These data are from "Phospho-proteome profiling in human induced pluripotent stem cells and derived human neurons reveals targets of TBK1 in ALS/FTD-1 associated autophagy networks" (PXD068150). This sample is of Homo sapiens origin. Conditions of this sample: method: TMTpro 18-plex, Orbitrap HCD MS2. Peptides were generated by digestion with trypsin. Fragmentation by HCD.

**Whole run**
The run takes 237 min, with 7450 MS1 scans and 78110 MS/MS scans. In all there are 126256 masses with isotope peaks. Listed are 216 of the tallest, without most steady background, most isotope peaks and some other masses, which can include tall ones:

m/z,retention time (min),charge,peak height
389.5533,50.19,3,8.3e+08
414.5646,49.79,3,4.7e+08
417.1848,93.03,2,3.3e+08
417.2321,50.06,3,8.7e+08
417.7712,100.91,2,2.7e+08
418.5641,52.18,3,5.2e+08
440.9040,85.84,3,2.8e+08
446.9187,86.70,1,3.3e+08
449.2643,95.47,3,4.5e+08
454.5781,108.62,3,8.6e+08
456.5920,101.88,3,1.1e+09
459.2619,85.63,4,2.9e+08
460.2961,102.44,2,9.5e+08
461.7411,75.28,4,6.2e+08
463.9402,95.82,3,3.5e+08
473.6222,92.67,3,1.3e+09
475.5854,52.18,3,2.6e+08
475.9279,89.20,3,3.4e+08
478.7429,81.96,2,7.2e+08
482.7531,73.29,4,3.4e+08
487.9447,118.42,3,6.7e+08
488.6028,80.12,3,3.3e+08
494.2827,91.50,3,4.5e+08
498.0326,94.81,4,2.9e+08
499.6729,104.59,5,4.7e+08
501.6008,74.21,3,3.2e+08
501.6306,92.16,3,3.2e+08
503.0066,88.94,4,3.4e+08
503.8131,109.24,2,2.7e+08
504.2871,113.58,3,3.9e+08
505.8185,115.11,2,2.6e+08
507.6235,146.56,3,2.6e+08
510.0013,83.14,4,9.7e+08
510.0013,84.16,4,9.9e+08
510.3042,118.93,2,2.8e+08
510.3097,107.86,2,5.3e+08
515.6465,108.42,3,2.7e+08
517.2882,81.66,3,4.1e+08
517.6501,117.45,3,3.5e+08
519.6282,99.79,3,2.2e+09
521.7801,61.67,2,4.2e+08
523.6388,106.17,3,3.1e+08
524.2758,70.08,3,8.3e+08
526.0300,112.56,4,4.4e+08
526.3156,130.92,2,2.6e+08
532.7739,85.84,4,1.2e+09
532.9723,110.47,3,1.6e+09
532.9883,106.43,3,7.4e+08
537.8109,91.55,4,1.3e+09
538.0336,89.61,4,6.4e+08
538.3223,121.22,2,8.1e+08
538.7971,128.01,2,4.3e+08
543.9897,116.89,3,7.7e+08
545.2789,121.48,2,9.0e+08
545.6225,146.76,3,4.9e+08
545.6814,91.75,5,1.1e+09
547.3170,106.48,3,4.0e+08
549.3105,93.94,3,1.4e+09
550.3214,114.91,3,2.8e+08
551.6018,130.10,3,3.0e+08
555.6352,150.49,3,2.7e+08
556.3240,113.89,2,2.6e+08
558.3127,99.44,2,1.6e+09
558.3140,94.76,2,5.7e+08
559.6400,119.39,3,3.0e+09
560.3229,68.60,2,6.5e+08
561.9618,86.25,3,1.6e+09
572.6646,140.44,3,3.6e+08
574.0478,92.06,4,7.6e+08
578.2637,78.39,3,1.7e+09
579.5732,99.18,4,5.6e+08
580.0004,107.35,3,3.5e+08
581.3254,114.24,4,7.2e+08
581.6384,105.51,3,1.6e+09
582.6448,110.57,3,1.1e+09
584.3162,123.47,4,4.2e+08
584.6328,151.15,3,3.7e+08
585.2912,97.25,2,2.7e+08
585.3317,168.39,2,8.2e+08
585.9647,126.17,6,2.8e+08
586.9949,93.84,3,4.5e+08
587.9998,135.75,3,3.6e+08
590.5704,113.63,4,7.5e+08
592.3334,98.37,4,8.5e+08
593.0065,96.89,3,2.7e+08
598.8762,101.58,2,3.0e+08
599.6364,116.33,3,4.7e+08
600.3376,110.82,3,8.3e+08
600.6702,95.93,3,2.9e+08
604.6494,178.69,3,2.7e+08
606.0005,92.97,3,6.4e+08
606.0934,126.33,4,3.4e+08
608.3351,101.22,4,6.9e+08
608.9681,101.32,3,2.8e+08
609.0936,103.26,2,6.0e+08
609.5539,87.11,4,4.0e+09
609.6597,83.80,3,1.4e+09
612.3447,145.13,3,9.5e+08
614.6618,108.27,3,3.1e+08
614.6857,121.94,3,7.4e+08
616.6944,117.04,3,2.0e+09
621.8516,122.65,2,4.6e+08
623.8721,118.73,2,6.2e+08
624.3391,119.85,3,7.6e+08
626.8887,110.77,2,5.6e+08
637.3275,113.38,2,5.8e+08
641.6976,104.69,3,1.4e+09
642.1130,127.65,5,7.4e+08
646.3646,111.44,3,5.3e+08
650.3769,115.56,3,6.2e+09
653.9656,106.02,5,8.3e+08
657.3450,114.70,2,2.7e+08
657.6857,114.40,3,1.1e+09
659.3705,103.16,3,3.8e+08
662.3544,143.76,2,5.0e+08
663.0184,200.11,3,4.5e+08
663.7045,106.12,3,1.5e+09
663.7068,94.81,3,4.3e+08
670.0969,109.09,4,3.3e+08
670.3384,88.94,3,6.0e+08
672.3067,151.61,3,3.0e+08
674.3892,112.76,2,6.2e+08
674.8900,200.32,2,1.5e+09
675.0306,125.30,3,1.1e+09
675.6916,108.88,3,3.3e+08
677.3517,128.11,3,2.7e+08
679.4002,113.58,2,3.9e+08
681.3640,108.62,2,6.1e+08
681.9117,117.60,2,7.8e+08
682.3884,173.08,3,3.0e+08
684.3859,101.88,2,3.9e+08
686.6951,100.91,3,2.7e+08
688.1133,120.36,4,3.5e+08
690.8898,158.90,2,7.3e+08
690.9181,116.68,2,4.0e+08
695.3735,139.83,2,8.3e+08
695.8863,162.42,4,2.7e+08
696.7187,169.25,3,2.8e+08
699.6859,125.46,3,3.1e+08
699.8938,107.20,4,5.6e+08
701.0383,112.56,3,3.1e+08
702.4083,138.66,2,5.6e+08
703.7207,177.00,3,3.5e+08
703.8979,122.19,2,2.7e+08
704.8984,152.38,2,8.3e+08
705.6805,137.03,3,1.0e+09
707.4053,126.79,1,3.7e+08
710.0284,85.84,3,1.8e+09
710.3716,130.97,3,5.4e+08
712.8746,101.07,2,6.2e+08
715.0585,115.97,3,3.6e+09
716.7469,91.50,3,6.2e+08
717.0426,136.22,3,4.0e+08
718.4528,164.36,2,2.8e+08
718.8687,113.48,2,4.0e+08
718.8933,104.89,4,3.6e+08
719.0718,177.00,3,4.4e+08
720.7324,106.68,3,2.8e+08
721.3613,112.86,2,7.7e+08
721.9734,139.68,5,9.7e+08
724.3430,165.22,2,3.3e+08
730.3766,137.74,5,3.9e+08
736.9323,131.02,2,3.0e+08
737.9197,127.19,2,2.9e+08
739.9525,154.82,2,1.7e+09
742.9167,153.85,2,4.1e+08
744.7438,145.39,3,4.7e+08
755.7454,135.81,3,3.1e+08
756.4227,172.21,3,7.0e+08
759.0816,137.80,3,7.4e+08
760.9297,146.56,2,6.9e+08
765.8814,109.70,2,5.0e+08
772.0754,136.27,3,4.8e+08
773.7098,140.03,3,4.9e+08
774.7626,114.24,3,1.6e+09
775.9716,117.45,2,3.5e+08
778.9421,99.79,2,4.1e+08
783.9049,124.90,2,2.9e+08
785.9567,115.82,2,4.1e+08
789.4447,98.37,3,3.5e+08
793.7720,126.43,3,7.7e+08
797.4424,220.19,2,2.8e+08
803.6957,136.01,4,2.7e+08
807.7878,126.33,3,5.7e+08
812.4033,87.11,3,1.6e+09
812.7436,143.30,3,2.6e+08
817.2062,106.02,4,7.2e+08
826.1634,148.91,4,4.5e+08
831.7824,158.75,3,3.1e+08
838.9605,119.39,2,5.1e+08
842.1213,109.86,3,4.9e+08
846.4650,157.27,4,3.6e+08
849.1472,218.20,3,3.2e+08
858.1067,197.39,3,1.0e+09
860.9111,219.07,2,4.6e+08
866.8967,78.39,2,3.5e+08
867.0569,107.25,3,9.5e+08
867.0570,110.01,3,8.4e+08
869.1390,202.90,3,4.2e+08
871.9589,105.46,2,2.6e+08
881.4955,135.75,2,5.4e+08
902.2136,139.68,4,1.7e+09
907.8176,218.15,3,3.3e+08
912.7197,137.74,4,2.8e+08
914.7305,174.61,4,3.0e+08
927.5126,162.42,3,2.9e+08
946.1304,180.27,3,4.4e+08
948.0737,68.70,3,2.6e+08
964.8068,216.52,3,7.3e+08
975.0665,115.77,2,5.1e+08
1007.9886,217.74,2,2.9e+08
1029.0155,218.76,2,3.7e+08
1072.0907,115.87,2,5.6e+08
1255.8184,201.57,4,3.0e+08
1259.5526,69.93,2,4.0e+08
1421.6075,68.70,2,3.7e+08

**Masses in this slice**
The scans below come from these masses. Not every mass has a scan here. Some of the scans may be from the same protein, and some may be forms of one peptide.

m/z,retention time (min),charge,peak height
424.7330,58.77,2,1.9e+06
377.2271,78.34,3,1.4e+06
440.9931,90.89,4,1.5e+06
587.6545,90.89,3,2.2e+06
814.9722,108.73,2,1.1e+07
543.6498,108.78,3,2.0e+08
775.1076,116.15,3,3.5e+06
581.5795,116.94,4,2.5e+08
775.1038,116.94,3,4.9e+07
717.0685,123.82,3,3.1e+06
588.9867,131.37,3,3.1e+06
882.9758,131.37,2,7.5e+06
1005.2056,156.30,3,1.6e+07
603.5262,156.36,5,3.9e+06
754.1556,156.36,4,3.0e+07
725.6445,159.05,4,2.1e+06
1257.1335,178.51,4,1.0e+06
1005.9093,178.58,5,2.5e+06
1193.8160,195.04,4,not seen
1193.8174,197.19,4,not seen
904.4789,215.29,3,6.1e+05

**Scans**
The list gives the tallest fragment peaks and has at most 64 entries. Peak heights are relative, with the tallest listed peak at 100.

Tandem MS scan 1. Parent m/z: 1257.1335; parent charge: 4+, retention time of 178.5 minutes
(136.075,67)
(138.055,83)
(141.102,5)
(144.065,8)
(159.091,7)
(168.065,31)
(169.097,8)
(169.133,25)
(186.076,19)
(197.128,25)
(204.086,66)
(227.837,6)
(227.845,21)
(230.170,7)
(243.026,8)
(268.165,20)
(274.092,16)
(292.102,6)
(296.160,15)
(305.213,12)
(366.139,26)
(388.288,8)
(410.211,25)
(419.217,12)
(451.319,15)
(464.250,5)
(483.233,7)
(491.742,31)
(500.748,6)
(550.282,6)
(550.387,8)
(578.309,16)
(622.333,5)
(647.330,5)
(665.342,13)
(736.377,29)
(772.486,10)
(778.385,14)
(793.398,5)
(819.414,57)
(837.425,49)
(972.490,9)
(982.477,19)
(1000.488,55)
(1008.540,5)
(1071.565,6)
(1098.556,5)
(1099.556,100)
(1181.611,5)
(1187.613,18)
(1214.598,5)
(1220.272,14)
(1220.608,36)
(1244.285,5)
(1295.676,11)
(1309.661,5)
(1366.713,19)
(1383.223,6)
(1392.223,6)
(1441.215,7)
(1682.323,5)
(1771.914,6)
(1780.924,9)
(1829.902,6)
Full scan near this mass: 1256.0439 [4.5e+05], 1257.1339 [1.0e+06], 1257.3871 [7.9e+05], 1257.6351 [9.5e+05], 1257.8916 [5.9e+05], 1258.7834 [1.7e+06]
Peak labels: 451.319 y1, 550.387 y2, 1441.215 y19(2+), 1682.323 y23(2+), 1829.902 y26(2+), 1220.272 y26(3+), 578.309 b3, 665.342 b4, 736.377 b5, 837.425 b6, 1000.488 b7, 1099.556 b8, 1295.676 b10, 1366.713 b11, 1392.223 y19-98(2+), 1780.924 y26-98(2+), 647.330 b4-18, 819.414 b6-18, 982.477 b7-18, 972.490 a7, 1071.565 a8, 141.102 int AP-28, 169.097 int AP, 169.133 int VP-28, 197.128 int VP, 268.165 int PVA, 296.160 int PPT, 464.250 int PPTPA, 483.233 int PAWQ, 772.486 int PEIK(tmtpro), 136.075 imm(Y), 159.091 imm(W), 305.213 cleaved tag, 1220.608 y26(3+) M+1
Leading candidate: (tmtpro)-GSESATYVPVAPPTPAWQPEIK(tmtpro)PEPAWHDQDETS(ph)SVK(tmtpro) via the M+1 peak, 40%; or (tmtpro)-GSESATYVPVAPPTPAWQPEIK(tmtpro)PEPAWHDQDETSS(ph)VK(tmtpro) via the M+1 peak, 30%; or (tmtpro)-GSESATYVPVAPPTPAWQPEIK(tmtpro)PEPAWHDQDET(ph)SSVK(tmtpro) via the M+1 peak, 15%
The doubt is over which residue is modified.
Source protein: La-related protein 1 (LARP1, Q6PKG0)

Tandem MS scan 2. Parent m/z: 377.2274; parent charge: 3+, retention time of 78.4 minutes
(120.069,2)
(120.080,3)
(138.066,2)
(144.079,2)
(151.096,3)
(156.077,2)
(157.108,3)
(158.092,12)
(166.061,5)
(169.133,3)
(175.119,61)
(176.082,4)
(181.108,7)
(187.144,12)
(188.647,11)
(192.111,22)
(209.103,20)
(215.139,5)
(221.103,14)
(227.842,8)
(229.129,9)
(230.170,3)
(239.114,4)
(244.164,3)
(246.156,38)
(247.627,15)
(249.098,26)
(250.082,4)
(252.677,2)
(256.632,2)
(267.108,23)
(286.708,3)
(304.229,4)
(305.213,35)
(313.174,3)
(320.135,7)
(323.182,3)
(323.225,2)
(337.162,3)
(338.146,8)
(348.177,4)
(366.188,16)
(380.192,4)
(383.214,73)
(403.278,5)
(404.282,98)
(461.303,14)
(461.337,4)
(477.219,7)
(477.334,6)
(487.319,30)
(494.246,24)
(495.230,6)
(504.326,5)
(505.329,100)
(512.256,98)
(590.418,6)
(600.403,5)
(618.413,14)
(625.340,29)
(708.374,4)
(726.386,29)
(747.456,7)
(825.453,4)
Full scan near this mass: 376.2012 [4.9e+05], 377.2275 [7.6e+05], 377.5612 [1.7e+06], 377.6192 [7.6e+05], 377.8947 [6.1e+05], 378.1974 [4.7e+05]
Peak labels: 175.119 y1, 246.156 y2, 383.214 y3, 192.111 y3(2+), 512.256 y4, 256.632 y4(2+), 625.340 y5, 313.174 y5(2+), 726.386 y6, 404.282 b1, 505.329 b2, 618.413 b3, 747.456 b4, 157.108 y1-18, 158.092 y1-17, 229.129 y2-17, 366.188 y3-17, 494.246 y4-18, 495.230 y4-17, 247.627 y4-18(2+), 708.374 y6-18, 487.319 b2-18, 600.403 b3-18, 477.334 a2, 590.418 a3, 181.108 int HA-28, 187.144 int TI-28, 209.103 int HA, 215.139 int TI, 239.114 int EH-28, 249.098 int EH-18, 267.108 int EH, 320.135 int EHA-18, 338.146 int EHA, 380.192 int IEH, 305.213 cleaved tag
Leading candidate: (tmtpro)-VTIEHAR, 99%
Source protein: Serine/arginine-rich splicing factor 5 (SRSF5, Q13243)

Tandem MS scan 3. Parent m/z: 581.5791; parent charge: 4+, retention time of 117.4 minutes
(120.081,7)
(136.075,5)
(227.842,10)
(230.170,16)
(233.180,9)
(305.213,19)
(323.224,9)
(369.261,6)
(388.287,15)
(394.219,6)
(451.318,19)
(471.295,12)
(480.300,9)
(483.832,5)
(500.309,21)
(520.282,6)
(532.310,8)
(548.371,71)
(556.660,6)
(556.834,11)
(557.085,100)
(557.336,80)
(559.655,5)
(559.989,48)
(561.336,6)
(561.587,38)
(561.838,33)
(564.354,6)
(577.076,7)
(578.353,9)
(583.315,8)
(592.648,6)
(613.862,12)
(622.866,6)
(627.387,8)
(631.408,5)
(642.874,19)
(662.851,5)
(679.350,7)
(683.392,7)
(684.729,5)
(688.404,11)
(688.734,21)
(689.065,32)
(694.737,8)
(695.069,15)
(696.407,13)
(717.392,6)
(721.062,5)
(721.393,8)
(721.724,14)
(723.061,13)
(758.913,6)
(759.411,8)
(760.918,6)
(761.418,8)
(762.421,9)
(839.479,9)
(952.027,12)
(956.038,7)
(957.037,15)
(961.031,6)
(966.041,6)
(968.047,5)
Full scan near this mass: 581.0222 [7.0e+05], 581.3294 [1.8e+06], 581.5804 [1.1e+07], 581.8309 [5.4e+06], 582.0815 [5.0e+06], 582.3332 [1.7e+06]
Peak labels: 451.318 y1, 548.371 y2, 520.282 y6(2+), 662.851 y9(2+), 369.261 b1(2+), 500.309 b3(2+), 578.353 b5(2+), 642.874 b6(2+), 532.310 b9(3+), 592.648 b10(3+), 631.408 y3-98, 471.295 y6-98(2+), 613.862 y9-98(2+), 839.479 b10-98(2+), 557.085 parent-98(4+), 577.076 parent-18(4+), 120.081 imm(F), 305.213 cleaved tag, 557.336 parent-98(4+) M+1
Leading candidate: (tmtpro)-K(tmtpro)FDGVEGPRT(ph)PK(tmtpro), 99%
Source protein: La-related protein 1 (LARP1, Q6PKG0)

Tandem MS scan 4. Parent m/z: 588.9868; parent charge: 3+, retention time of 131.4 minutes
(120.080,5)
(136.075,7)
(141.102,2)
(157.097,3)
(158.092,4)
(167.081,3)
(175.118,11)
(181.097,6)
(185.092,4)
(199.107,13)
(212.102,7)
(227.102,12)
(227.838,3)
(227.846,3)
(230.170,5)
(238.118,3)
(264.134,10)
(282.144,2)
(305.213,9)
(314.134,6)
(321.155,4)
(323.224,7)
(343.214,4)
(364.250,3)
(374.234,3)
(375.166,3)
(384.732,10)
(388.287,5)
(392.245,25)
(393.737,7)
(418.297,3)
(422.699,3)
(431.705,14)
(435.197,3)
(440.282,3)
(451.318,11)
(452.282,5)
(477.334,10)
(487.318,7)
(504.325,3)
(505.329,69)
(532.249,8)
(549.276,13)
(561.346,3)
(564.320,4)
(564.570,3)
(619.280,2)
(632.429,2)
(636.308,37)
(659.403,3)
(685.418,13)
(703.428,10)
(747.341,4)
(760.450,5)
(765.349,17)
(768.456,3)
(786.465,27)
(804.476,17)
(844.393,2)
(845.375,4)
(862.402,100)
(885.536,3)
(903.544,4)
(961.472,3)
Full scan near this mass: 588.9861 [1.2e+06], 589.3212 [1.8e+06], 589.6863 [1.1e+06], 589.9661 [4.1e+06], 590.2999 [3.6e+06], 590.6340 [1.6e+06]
Peak labels: 175.118 y1, 549.276 y4, 636.308 y5, 765.349 y6, 862.402 y7, 431.705 y7(2+), 961.472 y8, 392.245 b1, 505.329 b2, 703.428 b4, 804.476 b5, 903.544 b6, 158.092 y1-17, 321.155 y2-17, 435.197 y3-17, 532.249 y4-17, 619.280 y5-17, 747.341 y6-18, 844.393 y7-18, 845.375 y7-17, 422.699 y7-18(2+), 487.318 b2-18, 685.418 b4-18, 786.465 b5-18, 885.536 b6-18, 364.250 a1, 477.334 a2, 157.097 int SP-28, 167.081 int SP-18, 181.097 int PT-18, 185.092 int SP, 199.107 int PT, 212.102 int PN, 227.102 int PE, 314.134 int PES, 375.166 int PNY, 136.075 imm(Y), 305.213 cleaved tag
Leading candidate: (tmtpro)-SLPTTVPESPNYR, 99%
Source protein: La-related protein 1 (LARP1, Q6PKG0)

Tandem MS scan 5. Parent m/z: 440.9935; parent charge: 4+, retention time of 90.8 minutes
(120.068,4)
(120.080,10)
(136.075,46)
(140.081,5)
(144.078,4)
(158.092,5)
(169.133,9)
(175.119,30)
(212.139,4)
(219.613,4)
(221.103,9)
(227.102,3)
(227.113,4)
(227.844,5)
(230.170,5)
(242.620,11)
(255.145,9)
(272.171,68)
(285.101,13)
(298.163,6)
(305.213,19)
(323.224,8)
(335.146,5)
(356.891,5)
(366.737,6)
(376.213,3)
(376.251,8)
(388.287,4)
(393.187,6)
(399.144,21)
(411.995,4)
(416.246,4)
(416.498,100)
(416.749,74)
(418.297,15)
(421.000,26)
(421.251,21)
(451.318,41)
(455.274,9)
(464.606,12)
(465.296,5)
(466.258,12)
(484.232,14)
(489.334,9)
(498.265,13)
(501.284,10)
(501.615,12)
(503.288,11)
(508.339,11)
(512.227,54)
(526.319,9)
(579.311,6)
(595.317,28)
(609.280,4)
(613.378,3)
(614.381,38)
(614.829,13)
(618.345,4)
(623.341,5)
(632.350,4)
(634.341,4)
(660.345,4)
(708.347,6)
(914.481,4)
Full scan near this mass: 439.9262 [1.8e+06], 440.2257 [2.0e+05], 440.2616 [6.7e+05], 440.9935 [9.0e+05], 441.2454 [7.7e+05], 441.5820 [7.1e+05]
Peak labels: 175.119 y1, 272.171 y2, 498.265 y4, 595.317 y5, 298.163 y5(2+), 376.213 y6(2+), 418.297 b1, 489.334 b2, 366.737 b4(2+), 632.350 b8(2+), 158.092 y1-17, 255.145 y2-17, 466.258 y8-98(2+), 623.341 b8-18(2+), 416.498 parent-98(4+), 305.213 cleaved tag, 416.749 parent-98(4+) M+1
Leading candidate: (tmtpro)-LASRPT(ph)RPPEPR, 98%
Source protein: La-related protein 1 (LARP1, Q6PKG0)

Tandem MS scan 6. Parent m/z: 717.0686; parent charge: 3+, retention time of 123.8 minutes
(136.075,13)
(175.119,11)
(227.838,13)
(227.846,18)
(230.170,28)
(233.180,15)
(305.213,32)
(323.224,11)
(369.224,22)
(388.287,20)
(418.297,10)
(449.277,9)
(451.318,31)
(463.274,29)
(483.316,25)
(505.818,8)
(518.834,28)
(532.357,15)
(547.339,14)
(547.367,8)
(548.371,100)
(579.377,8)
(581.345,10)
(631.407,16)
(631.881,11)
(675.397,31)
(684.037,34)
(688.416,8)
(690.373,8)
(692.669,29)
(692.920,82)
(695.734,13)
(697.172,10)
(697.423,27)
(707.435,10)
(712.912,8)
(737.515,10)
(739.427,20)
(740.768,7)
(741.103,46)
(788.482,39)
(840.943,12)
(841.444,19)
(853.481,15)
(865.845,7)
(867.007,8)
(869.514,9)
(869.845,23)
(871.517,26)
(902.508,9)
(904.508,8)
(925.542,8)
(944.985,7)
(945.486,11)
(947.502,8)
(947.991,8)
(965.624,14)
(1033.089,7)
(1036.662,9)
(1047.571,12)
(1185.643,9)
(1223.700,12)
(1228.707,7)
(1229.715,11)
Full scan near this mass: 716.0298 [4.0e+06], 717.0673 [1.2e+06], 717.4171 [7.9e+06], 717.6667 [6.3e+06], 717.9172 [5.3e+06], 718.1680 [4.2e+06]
Peak labels: 451.318 y1, 579.377 y2, 707.435 y3, 418.297 b1, 547.339 b2, 675.397 b3, 788.482 b4, 925.542 b5, 463.274 b5(2+), 947.502 y5-17, 1047.571 y6-64, 840.943 b11-18(2+), 695.734 parent-64(3+), 305.213 cleaved tag, 841.444 b11-18(2+) M+1
Leading candidate: (tmtpro)-LEQLHIM(ox)QEQQK(tmtpro), 99%
Source protein: SCY1-like protein 2 (SCYL2, Q6P3W7)

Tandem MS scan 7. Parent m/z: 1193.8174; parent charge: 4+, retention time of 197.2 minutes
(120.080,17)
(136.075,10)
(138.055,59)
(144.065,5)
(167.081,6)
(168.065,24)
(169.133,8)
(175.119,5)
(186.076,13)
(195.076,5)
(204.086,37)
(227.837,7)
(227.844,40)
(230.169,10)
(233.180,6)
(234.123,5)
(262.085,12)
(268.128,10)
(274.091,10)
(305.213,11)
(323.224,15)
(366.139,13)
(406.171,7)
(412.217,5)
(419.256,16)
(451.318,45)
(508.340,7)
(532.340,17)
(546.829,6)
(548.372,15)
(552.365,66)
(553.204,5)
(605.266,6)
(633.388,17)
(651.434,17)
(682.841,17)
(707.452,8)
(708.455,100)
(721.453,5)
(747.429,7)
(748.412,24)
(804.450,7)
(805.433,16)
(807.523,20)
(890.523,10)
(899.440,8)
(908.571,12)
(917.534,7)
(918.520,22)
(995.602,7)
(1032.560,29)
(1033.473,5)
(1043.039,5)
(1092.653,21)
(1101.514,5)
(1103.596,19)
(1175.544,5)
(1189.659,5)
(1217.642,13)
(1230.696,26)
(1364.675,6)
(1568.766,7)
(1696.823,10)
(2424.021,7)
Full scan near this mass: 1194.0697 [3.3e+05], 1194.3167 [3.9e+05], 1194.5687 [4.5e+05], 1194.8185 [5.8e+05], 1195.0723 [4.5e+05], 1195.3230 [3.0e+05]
Peak labels: 451.318 y1, 552.365 y2, 651.434 y3, 708.455 y4, 807.523 y5, 908.571 y6, 995.602 y7, 1092.653 y8, 546.829 y8(2+), 419.256 b1, 532.340 b2, 633.388 b3, 747.429 b4, 804.450 b5, 917.534 b6, 406.171 int SGFN, 412.217 int PVNT, 120.080 imm(F), 136.075 imm(Y), 305.213 cleaved tag
Leading candidate: (tmtpro)-NLTNGLNANM(ox)GFQTSGFNM(ox)PVNTNQNFYSS(ph)PSTVGVTK(tmtpro), 55%; or (tmtpro)-NLTNGLNANM(ox)GFQTSGFNM(ox)PVNTNQNFYS(ph)SPSTVGVTK(tmtpro), 15%; or (tmtpro)-NLTNGLNANM(ox)GFQTS(ph)GFNM(ox)PVNTNQNFYSSPSTVGVTK(tmtpro), 5%; or something unlisted, 25%
The doubt is over which residue is modified.
Source protein: SCY1-like protein 2 (SCYL2, Q6P3W7), if the peptide is right

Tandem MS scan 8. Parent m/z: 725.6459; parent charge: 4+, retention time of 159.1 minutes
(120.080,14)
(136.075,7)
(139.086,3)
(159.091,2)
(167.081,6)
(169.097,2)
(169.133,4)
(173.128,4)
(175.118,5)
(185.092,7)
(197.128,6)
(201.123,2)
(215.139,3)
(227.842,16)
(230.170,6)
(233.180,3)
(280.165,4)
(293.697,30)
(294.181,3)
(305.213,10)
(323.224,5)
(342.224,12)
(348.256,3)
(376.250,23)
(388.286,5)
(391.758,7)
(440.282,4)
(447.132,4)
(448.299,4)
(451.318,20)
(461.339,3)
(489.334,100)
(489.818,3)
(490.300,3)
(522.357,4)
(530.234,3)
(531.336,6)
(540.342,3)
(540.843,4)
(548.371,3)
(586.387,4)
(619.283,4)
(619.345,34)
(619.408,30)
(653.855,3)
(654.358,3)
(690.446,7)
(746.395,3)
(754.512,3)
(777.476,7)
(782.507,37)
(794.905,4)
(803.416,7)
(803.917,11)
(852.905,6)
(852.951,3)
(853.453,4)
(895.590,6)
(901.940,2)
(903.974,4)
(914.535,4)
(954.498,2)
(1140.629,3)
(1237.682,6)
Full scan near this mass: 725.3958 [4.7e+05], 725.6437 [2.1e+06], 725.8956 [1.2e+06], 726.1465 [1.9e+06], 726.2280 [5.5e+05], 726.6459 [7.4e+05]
Peak labels: 451.318 y1, 522.357 y2, 619.408 y3, 690.446 y4, 777.476 y5, 914.535 y6, 1140.629 y8, 1237.682 y9, 619.345 y9(2+), 901.940 y14(2+), 376.250 b1, 489.334 b2, 586.387 b3, 782.507 b5, 895.590 b6, 653.855 y10-98(2+), 746.395 y12-98(2+), 803.416 y13-98(2+), 852.951 y14-98(2+), 348.256 a1, 461.339 a2, 754.512 a5, 169.097 int AP, 169.133 int PV-28, 173.128 int TV-28, 197.128 int PV, 201.123 int TV, 215.139 int LT, 294.181 int PPV, 619.283 int PPEHSA, 305.213 cleaved tag, 654.358 y10-98(2+) M+1, 803.917 y13-98(2+) M+1, 853.453 y14-98(2+) M+1
Leading candidate: (tmtpro)-ALPPVLTTVNGQS(ph)PPEHSAPAK(tmtpro), 99%
Source protein: La-related protein 1 (LARP1, Q6PKG0)

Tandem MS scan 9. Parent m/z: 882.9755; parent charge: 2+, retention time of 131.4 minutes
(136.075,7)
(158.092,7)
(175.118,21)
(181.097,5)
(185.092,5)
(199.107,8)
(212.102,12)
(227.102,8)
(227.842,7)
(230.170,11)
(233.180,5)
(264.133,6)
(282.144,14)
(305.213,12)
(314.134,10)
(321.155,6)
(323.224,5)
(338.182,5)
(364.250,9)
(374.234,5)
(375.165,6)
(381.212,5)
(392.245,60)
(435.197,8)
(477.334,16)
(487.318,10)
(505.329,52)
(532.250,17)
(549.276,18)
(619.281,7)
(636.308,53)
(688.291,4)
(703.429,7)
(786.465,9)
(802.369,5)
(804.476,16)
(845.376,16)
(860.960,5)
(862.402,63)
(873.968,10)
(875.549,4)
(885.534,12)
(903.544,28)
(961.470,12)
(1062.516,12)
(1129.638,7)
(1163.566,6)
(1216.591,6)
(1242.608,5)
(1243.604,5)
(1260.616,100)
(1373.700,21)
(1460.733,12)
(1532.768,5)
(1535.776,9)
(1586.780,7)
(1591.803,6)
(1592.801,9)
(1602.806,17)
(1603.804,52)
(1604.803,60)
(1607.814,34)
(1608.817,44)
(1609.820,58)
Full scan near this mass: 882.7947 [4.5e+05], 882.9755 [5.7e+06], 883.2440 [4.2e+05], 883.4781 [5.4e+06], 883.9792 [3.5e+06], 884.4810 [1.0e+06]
Same neutral mass as scan 4, in a different charge state and at about the same time. Shared peaks include that scan's b4, b5, b6, y1, y4, y5, y7 and y8.
Peak labels: 175.118 y1, 338.182 y2, 549.276 y4, 636.308 y5, 862.402 y7, 961.470 y8, 1062.516 y9, 1163.566 y10, 1260.616 y11, 1373.700 y12, 392.245 b1, 505.329 b2, 703.429 b4, 804.476 b5, 903.544 b6, 1129.638 b8, 158.092 y1-17, 321.155 y2-17, 435.197 y3-17, 532.250 y4-17, 619.281 y5-17, 845.376 y7-17, 1242.608 y11-18, 487.318 b2-18, 786.465 b5-18, 885.534 b6-18, 364.250 a1, 477.334 a2, 875.549 a6, 873.968 parent-18(2+), 181.097 int PT-18, 185.092 int SP, 199.107 int PT, 212.102 int PN, 227.102 int PE, 314.134 int PES, 375.165 int PNY, 688.291 int PESPNY, 136.075 imm(Y), 305.213 cleaved tag, 1243.604 y11-18 M+1
Leading candidate: (tmtpro)-SLPTTVPESPNYR, 99%
Source protein: La-related protein 1 (LARP1, Q6PKG0)

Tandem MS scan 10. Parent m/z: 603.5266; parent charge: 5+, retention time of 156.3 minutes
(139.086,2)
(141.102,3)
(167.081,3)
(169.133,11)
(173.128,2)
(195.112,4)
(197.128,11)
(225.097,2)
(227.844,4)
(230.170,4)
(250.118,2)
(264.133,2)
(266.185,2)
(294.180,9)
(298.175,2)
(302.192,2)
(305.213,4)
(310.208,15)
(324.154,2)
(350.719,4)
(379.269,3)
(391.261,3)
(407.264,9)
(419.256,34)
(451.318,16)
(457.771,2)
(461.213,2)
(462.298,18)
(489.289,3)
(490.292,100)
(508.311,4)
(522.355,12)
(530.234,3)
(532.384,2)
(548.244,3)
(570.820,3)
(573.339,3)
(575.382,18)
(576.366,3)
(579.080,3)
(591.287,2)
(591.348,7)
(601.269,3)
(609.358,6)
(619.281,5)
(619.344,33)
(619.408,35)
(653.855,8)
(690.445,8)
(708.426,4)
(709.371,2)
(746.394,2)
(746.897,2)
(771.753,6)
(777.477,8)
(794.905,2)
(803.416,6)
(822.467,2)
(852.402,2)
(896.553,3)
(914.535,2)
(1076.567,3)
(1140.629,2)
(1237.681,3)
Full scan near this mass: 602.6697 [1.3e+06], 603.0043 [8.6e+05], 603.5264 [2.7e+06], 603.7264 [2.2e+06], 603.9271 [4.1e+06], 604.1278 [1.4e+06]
Compared with scan 8, this peptide measures about 114.04 Da heavier. The peaks in common include scan 8's y2, y3, y4, y5, y6, y8, y9 and y9(2+). Shifted by that mass: that scan's b1 to 490.292 (b2 here), b5 to 896.553 (b6 here).
Peak labels: 451.318 y1, 522.355 y2, 619.408 y3, 310.208 y3(2+), 690.445 y4, 777.477 y5, 914.535 y6, 457.771 y6(2+), 1140.629 y8, 570.820 y8(2+), 1237.681 y9, 619.344 y9(2+), 852.402 y13(2+), 419.256 b1, 490.292 b2, 896.553 b6, 653.855 y10-98(2+), 746.394 y12-98(2+), 803.416 y13-98(2+), 391.261 a1, 462.298 a2, 575.382 a3, 169.133 int PV-28, 195.112 int PP, 197.128 int PV, 225.097 int HS, 294.180 int PPV, 324.154 int PPE, 407.264 int LPPV, 461.213 int PPEH, 508.311 int PPVLT, 548.244 int PPEHS, 609.358 int PPVLTT, 619.281 int PPEHSA, 305.213 cleaved tag, 746.897 y12-98(2+) M+1
Leading candidate: (tmtpro)-NALPPVLTTVNGQS(ph)PPEHSAPAK(tmtpro), 99%
Source protein: La-related protein 1 (LARP1, Q6PKG0)

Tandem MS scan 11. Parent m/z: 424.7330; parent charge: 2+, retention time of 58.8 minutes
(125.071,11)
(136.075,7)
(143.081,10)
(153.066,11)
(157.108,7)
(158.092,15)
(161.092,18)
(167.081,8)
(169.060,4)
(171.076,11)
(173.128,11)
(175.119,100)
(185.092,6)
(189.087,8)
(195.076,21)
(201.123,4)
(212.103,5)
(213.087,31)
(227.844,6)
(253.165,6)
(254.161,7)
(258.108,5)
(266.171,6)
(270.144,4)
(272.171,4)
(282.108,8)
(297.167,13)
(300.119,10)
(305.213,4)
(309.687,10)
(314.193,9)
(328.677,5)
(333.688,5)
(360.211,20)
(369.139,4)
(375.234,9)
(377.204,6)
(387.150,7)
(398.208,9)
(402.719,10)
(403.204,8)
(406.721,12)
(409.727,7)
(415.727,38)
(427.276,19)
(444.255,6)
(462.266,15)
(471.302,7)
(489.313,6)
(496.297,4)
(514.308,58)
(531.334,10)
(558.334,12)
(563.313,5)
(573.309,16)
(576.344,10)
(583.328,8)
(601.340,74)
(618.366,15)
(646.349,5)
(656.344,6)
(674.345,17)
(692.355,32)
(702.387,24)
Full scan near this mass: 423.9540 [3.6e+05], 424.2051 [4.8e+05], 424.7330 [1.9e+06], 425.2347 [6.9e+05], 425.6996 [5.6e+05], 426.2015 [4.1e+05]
Peak labels: 175.119 y1, 531.334 y4, 266.171 y4(2+), 618.366 y5, 309.687 y5(2+), 360.211 y6(2+), 674.345 b6, 157.108 y1-18, 158.092 y1-17, 314.193 y2-17, 427.276 y3-17, 514.308 y4-17, 601.340 y5-17, 702.387 y6-17, 213.087 b2-18, 300.119 b3-18, 387.150 b4-18, 646.349 a6, 415.727 parent-18(2+), 161.092 int TS-28, 171.076 int TS-18, 173.128 int SL-28, 189.087 int TS, 201.123 int SL, 444.255 int SSLR
Leading candidate: (ac)-STSSLRR, 70%; or something unlisted, 30%
Source protein: Epsin-1 (EPN1, Q9Y6I3), if the peptide is right

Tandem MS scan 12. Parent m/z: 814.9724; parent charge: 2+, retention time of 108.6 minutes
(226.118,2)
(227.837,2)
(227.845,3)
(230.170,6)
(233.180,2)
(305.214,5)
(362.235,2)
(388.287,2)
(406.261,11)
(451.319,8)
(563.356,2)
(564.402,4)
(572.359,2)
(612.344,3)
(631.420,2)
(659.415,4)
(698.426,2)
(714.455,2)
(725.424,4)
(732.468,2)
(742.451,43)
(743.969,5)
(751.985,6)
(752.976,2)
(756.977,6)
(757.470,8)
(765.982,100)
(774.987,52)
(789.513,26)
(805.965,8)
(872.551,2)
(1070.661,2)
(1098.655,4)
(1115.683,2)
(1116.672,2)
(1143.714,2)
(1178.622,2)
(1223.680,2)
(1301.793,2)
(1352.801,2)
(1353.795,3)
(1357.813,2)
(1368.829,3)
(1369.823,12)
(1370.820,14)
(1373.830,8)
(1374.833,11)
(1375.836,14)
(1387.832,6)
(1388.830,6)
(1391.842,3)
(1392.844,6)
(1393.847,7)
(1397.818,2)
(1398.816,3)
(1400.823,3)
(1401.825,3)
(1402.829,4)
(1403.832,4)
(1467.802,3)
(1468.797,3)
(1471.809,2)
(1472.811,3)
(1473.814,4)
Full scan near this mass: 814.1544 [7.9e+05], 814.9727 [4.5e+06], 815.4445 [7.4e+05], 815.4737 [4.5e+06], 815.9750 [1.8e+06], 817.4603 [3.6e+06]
Peak labels: 451.319 y1, 564.402 y2, 789.513 y4, 1223.680 y7, 612.344 y7(2+), 406.261 b1, 659.415 b3, 1178.622 b7, 872.551 y5-98, 563.356 y7-98(2+), 742.451 b4-98, 631.420 a3, 765.982 parent-98(2+), 805.965 parent-18(2+), 226.118 int PQ, 305.214 cleaved tag
Leading candidate: (tmtpro)-TPRT(ph)PQLK(tmtpro), 99%
Source protein: La-related protein 1 (LARP1, Q6PKG0)

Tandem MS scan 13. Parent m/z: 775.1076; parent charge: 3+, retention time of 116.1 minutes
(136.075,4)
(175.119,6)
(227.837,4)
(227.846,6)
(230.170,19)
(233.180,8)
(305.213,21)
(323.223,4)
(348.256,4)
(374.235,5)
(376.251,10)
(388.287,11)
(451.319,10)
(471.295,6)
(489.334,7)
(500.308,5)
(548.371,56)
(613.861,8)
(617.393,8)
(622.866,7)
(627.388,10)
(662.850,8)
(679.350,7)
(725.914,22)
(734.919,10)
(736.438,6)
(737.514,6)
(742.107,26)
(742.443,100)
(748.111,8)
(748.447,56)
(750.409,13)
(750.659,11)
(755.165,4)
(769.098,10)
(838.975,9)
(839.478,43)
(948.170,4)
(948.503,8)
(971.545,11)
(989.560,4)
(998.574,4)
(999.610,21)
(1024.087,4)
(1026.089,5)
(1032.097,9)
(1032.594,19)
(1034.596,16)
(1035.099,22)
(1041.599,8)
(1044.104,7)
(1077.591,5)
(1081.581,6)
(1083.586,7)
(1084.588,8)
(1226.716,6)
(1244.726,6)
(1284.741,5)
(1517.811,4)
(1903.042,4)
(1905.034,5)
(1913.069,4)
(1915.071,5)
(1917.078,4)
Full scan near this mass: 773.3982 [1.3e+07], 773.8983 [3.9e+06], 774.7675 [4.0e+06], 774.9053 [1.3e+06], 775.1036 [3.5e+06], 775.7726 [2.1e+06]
Same neutral mass as scan 3, in a different charge state. Recurring here: that scan's b3(2+), y1, y2 and y9(2+).
Peak labels: 451.319 y1, 548.371 y2, 662.850 y9(2+), 737.514 b1, 999.610 b3, 500.308 b3(2+), 1284.741 b6, 471.295 y6-98(2+), 1226.716 y9-98, 613.861 y9-98(2+), 839.478 b10-98(2+), 742.443 parent-98(3+), 769.098 parent-18(3+), 305.213 cleaved tag
Leading candidate: (tmtpro)-K(tmtpro)FDGVEGPRT(ph)PK(tmtpro), 90%
Source protein: La-related protein 1 (LARP1, Q6PKG0)

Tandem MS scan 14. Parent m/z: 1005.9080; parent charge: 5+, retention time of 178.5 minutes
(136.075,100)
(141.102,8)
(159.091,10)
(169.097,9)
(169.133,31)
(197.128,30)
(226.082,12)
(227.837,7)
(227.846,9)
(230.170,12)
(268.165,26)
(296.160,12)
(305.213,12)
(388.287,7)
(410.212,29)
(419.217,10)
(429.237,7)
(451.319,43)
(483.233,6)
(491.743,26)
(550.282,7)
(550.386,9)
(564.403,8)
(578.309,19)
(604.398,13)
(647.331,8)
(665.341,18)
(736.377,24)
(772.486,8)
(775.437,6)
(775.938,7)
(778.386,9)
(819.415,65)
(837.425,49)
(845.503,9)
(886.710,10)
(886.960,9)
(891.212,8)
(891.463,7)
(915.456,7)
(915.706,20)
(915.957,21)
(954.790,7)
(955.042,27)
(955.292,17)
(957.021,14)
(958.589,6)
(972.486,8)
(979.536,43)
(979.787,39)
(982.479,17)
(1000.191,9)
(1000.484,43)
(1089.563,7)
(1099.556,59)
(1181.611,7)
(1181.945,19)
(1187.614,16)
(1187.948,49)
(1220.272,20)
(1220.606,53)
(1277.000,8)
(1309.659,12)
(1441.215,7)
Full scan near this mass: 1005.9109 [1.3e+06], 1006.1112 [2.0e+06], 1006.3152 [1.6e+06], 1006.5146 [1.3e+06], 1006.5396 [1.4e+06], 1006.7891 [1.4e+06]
Peak labels: 451.319 y1, 550.386 y2, 1441.215 y19(2+), 1220.272 y26(3+), 578.309 b3, 665.341 b4, 736.377 b5, 837.425 b6, 1000.484 b7, 1099.556 b8, 647.331 b4-18, 819.415 b6-18, 982.479 b7-18, 141.102 int AP-28, 169.097 int AP, 169.133 int VP-28, 197.128 int VP, 268.165 int PVA, 296.160 int PPT, 483.233 int PAWQ, 772.486 int PEIK(tmtpro), 136.075 imm(Y), 159.091 imm(W), 305.213 cleaved tag, 1220.606 y26(3+) M+1
Leading candidate: (tmtpro)-GSESATYVPVAPPTPAWQPEIK(tmtpro)PEPAWHDQDETS(ph)SVK(tmtpro) via the M+1 peak, 40%; or (tmtpro)-GSESATYVPVAPPTPAWQPEIK(tmtpro)PEPAWHDQDETSS(ph)VK(tmtpro) via the M+1 peak, 25%; or (tmtpro)-GSESATYVPVAPPTPAWQPEIK(tmtpro)PEPAWHDQDET(ph)SSVK(tmtpro) via the M+1 peak, 20%; or something unlisted, 15%
The doubt is over which residue is modified.
Source protein: La-related protein 1 (LARP1, Q6PKG0)

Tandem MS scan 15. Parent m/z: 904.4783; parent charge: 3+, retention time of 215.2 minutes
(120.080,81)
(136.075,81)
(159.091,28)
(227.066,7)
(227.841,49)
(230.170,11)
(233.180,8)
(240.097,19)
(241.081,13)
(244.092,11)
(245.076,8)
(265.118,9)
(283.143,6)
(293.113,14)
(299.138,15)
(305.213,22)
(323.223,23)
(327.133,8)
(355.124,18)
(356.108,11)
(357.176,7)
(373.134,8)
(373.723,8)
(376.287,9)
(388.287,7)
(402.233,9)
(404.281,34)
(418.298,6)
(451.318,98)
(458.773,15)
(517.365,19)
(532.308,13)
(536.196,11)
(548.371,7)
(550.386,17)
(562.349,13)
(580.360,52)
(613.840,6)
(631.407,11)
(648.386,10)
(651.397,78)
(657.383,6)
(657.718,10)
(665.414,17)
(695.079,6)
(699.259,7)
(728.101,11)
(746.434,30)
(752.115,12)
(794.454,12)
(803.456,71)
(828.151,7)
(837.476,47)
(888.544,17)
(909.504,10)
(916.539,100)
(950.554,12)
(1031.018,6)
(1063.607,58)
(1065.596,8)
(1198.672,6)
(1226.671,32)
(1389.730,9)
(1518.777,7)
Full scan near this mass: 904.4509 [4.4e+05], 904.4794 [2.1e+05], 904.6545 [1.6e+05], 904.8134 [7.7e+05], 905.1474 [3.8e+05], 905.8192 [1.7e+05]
Peak labels: 451.318 y1, 580.360 y2, 651.397 y3, 837.476 y4, 950.554 y5, 1065.596 y6, 404.281 b1, 517.365 b2, 631.407 b3, 746.434 b4, 803.456 b5, 916.539 b6, 1063.607 b7, 1226.671 b8, 1389.730 b9, 1518.777 b10, 562.349 y2-18, 376.287 a1, 888.544 a6, 1198.672 a8, 244.092 int QD, 265.118 int YE-28, 293.113 int YE, 299.138 int YY-28, 327.133 int YY, 355.124 int EQD-18, 357.176 int QDL, 373.134 int EQD, 536.196 int YEQD, 120.080 imm(F), 136.075 imm(Y), 159.091 imm(W), 305.213 cleaved tag
Leading candidate: (tmtpro)-VINDGLFYYEQDLWAEK(tmtpro), 99%
Source protein: La-related protein 1 (LARP1, Q6PKG0)

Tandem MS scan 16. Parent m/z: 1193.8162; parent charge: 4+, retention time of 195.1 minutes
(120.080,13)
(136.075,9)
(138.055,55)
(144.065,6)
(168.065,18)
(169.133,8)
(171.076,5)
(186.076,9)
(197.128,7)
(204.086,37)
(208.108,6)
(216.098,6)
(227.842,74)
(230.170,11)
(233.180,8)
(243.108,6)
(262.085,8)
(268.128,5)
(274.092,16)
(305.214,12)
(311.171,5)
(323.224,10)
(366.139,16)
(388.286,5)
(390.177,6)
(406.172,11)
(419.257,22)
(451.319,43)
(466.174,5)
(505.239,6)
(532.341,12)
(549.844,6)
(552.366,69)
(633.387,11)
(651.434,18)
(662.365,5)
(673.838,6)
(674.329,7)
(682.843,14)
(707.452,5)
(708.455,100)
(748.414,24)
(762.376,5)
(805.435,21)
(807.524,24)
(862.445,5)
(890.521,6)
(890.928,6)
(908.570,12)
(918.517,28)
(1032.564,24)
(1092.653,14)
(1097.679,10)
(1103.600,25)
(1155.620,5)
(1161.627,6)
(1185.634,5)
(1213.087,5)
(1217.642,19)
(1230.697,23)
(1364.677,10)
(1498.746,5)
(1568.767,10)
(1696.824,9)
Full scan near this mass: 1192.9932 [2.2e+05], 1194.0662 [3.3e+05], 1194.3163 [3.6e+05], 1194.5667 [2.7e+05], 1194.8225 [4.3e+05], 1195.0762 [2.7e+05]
Peak labels: 451.319 y1, 552.366 y2, 651.434 y3, 708.455 y4, 807.524 y5, 908.570 y6, 1092.653 y8, 419.257 b1, 532.341 b2, 633.387 b3, 311.171 int PVN, 390.177 int QNF, 406.172 int SGFN, 466.174 int NM(ox)GF, 120.080 imm(F), 136.075 imm(Y), 305.214 cleaved tag
Leading candidate: (tmtpro)-NLTNGLNANM(ox)GFQTSGFNM(ox)PVNTNQNFYSS(ph)PSTVGVTK(tmtpro), 60%; or (tmtpro)-NLTNGLNANM(ox)GFQTSGFNM(ox)PVNTNQNFYS(ph)SPSTVGVTK(tmtpro), 15%; or (tmtpro)-NLTNGLNANM(ox)GFQTS(ph)GFNM(ox)PVNTNQNFYSSPSTVGVTK(tmtpro), 5%; or something unlisted, 20%
The doubt is over which residue is modified.
Source protein: SCY1-like protein 2 (SCYL2, Q6P3W7), if the peptide is right

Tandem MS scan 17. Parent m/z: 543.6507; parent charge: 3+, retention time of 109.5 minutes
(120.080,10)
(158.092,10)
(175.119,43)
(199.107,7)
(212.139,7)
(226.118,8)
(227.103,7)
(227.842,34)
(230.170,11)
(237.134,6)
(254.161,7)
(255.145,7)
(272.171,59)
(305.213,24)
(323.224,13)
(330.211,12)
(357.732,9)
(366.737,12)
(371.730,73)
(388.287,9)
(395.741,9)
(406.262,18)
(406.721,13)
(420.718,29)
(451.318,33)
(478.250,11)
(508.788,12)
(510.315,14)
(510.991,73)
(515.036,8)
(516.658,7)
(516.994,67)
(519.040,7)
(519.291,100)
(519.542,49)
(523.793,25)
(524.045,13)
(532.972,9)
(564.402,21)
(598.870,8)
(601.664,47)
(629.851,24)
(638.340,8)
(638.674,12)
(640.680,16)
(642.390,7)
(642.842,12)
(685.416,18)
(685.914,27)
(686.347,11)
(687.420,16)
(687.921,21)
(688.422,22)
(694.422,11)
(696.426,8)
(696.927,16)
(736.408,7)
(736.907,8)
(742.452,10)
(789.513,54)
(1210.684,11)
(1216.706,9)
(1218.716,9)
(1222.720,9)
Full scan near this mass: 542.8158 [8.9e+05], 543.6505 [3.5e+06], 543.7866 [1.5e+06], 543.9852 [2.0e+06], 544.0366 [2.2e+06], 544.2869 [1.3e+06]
Same neutral mass as scan 12, at another charge. Shared peaks include that scan's b1, y1, y2 and y4.
Peak labels: 451.318 y1, 564.402 y2, 789.513 y4, 406.262 b1, 330.211 b3(2+), 420.718 b4(2+), 642.390 b3-17, 742.452 b4-98, 371.730 b4-98(2+), 510.991 parent-98(3+), 305.213 cleaved tag
Leading candidate: (tmtpro)-TPRT(ph)PQLK(tmtpro), 99%
Source protein: La-related protein 1 (LARP1, Q6PKG0)

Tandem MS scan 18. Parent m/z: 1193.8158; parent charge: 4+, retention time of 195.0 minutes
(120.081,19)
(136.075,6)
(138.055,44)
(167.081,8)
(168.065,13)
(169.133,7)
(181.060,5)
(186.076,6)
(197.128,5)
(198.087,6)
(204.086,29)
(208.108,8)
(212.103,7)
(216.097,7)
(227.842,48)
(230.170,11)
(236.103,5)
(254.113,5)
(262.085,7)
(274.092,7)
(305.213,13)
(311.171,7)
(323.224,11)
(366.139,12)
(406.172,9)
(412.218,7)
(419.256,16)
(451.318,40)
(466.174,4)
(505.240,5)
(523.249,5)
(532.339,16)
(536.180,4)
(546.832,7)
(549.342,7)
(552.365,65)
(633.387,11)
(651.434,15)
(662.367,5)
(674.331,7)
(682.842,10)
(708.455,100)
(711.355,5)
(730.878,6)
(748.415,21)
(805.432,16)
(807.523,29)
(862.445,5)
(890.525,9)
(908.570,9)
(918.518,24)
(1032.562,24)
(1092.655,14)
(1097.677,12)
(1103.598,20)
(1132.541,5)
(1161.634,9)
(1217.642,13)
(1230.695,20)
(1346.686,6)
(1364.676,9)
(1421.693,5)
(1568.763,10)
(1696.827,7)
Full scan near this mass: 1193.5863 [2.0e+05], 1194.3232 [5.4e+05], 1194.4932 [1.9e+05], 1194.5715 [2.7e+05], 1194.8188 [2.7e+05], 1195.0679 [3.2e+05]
Peak labels: 451.318 y1, 552.365 y2, 651.434 y3, 708.455 y4, 807.523 y5, 908.570 y6, 1092.655 y8, 546.832 y8(2+), 1346.686 y10, 419.256 b1, 532.339 b2, 633.387 b3, 311.171 int PVN, 406.172 int SGFN, 412.218 int PVNT, 466.174 int NM(ox)GF, 120.081 imm(F), 136.075 imm(Y), 305.213 cleaved tag
Leading candidate: (tmtpro)-NLTNGLNANM(ox)GFQTSGFNM(ox)PVNTNQNFYSS(ph)PSTVGVTK(tmtpro), 65%; or (tmtpro)-NLTNGLNANM(ox)GFQTSGFNM(ox)PVNTNQNFYS(ph)SPSTVGVTK(tmtpro), 20%; or something unlisted, 15%
The doubt is over which residue is modified.
Source protein: SCY1-like protein 2 (SCYL2, Q6P3W7)

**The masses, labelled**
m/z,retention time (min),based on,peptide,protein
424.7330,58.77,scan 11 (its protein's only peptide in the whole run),(ac)-STSSLRR (uncertain),"EPN1, if the peptide is right (rests on one peptide)"
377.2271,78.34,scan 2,(tmtpro)-VTIEHAR,SRSF5
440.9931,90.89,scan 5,(tmtpro)-LASRPT(ph)RPPEPR,LARP1
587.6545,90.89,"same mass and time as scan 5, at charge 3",(tmtpro)-LASRPT(ph)RPPEPR,LARP1
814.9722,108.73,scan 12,(tmtpro)-TPRT(ph)PQLK(tmtpro),LARP1
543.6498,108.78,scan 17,(tmtpro)-TPRT(ph)PQLK(tmtpro),LARP1
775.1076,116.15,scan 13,(tmtpro)-K(tmtpro)FDGVEGPRT(ph)PK(tmtpro),LARP1
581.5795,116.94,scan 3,(tmtpro)-K(tmtpro)FDGVEGPRT(ph)PK(tmtpro),LARP1
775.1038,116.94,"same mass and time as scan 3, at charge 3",(tmtpro)-K(tmtpro)FDGVEGPRT(ph)PK(tmtpro),LARP1
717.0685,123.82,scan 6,(tmtpro)-LEQLHIM(ox)QEQQK(tmtpro),SCYL2
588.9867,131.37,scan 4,(tmtpro)-SLPTTVPESPNYR,LARP1
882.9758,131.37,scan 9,(tmtpro)-SLPTTVPESPNYR,LARP1
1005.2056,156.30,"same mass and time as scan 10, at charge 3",(tmtpro)-NALPPVLTTVNGQS(ph)PPEHSAPAK(tmtpro),LARP1
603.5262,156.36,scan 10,(tmtpro)-NALPPVLTTVNGQS(ph)PPEHSAPAK(tmtpro),LARP1
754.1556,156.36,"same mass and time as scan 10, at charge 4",(tmtpro)-NALPPVLTTVNGQS(ph)PPEHSAPAK(tmtpro),LARP1
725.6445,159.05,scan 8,(tmtpro)-ALPPVLTTVNGQS(ph)PPEHSAPAK(tmtpro),LARP1
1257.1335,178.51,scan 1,(tmtpro)-GSESATYVPVAPPTPAWQPEIK(tmtpro)PEPAWHDQDETS(ph)SVK(tmtpro) via the M+1 peak (site uncertain),LARP1
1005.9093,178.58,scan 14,(tmtpro)-GSESATYVPVAPPTPAWQPEIK(tmtpro)PEPAWHDQDETS(ph)SVK(tmtpro) via the M+1 peak (site uncertain),LARP1
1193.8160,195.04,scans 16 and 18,(tmtpro)-NLTNGLNANM(ox)GFQTSGFNM(ox)PVNTNQNFYSS(ph)PSTVGVTK(tmtpro) (site uncertain),SCYL2
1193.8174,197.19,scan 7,(tmtpro)-NLTNGLNANM(ox)GFQTSGFNM(ox)PVNTNQNFYSS(ph)PSTVGVTK(tmtpro) (uncertain),"SCYL2, if the peptide is right"
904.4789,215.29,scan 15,(tmtpro)-VINDGLFYYEQDLWAEK(tmtpro),LARP1

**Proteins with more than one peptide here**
- Scans 1, 3, 4, 5, 8, 9, 10, 12, 13, 14, 15 and 17: 8 peptides of La-related protein 1 (LARP1, Q6PKG0). These scans cover residues 130-152, 268-279, 290-326, 367-378, 678-694, 766-778 and 785-792 of its 1096 residues.
- Scans 6 and 18: 2 peptides of SCY1-like protein 2 (SCYL2, Q6P3W7). These scans cover residues 610-621 and 768-805 of its 929 residues. Scans 7 and 16 may belong here too.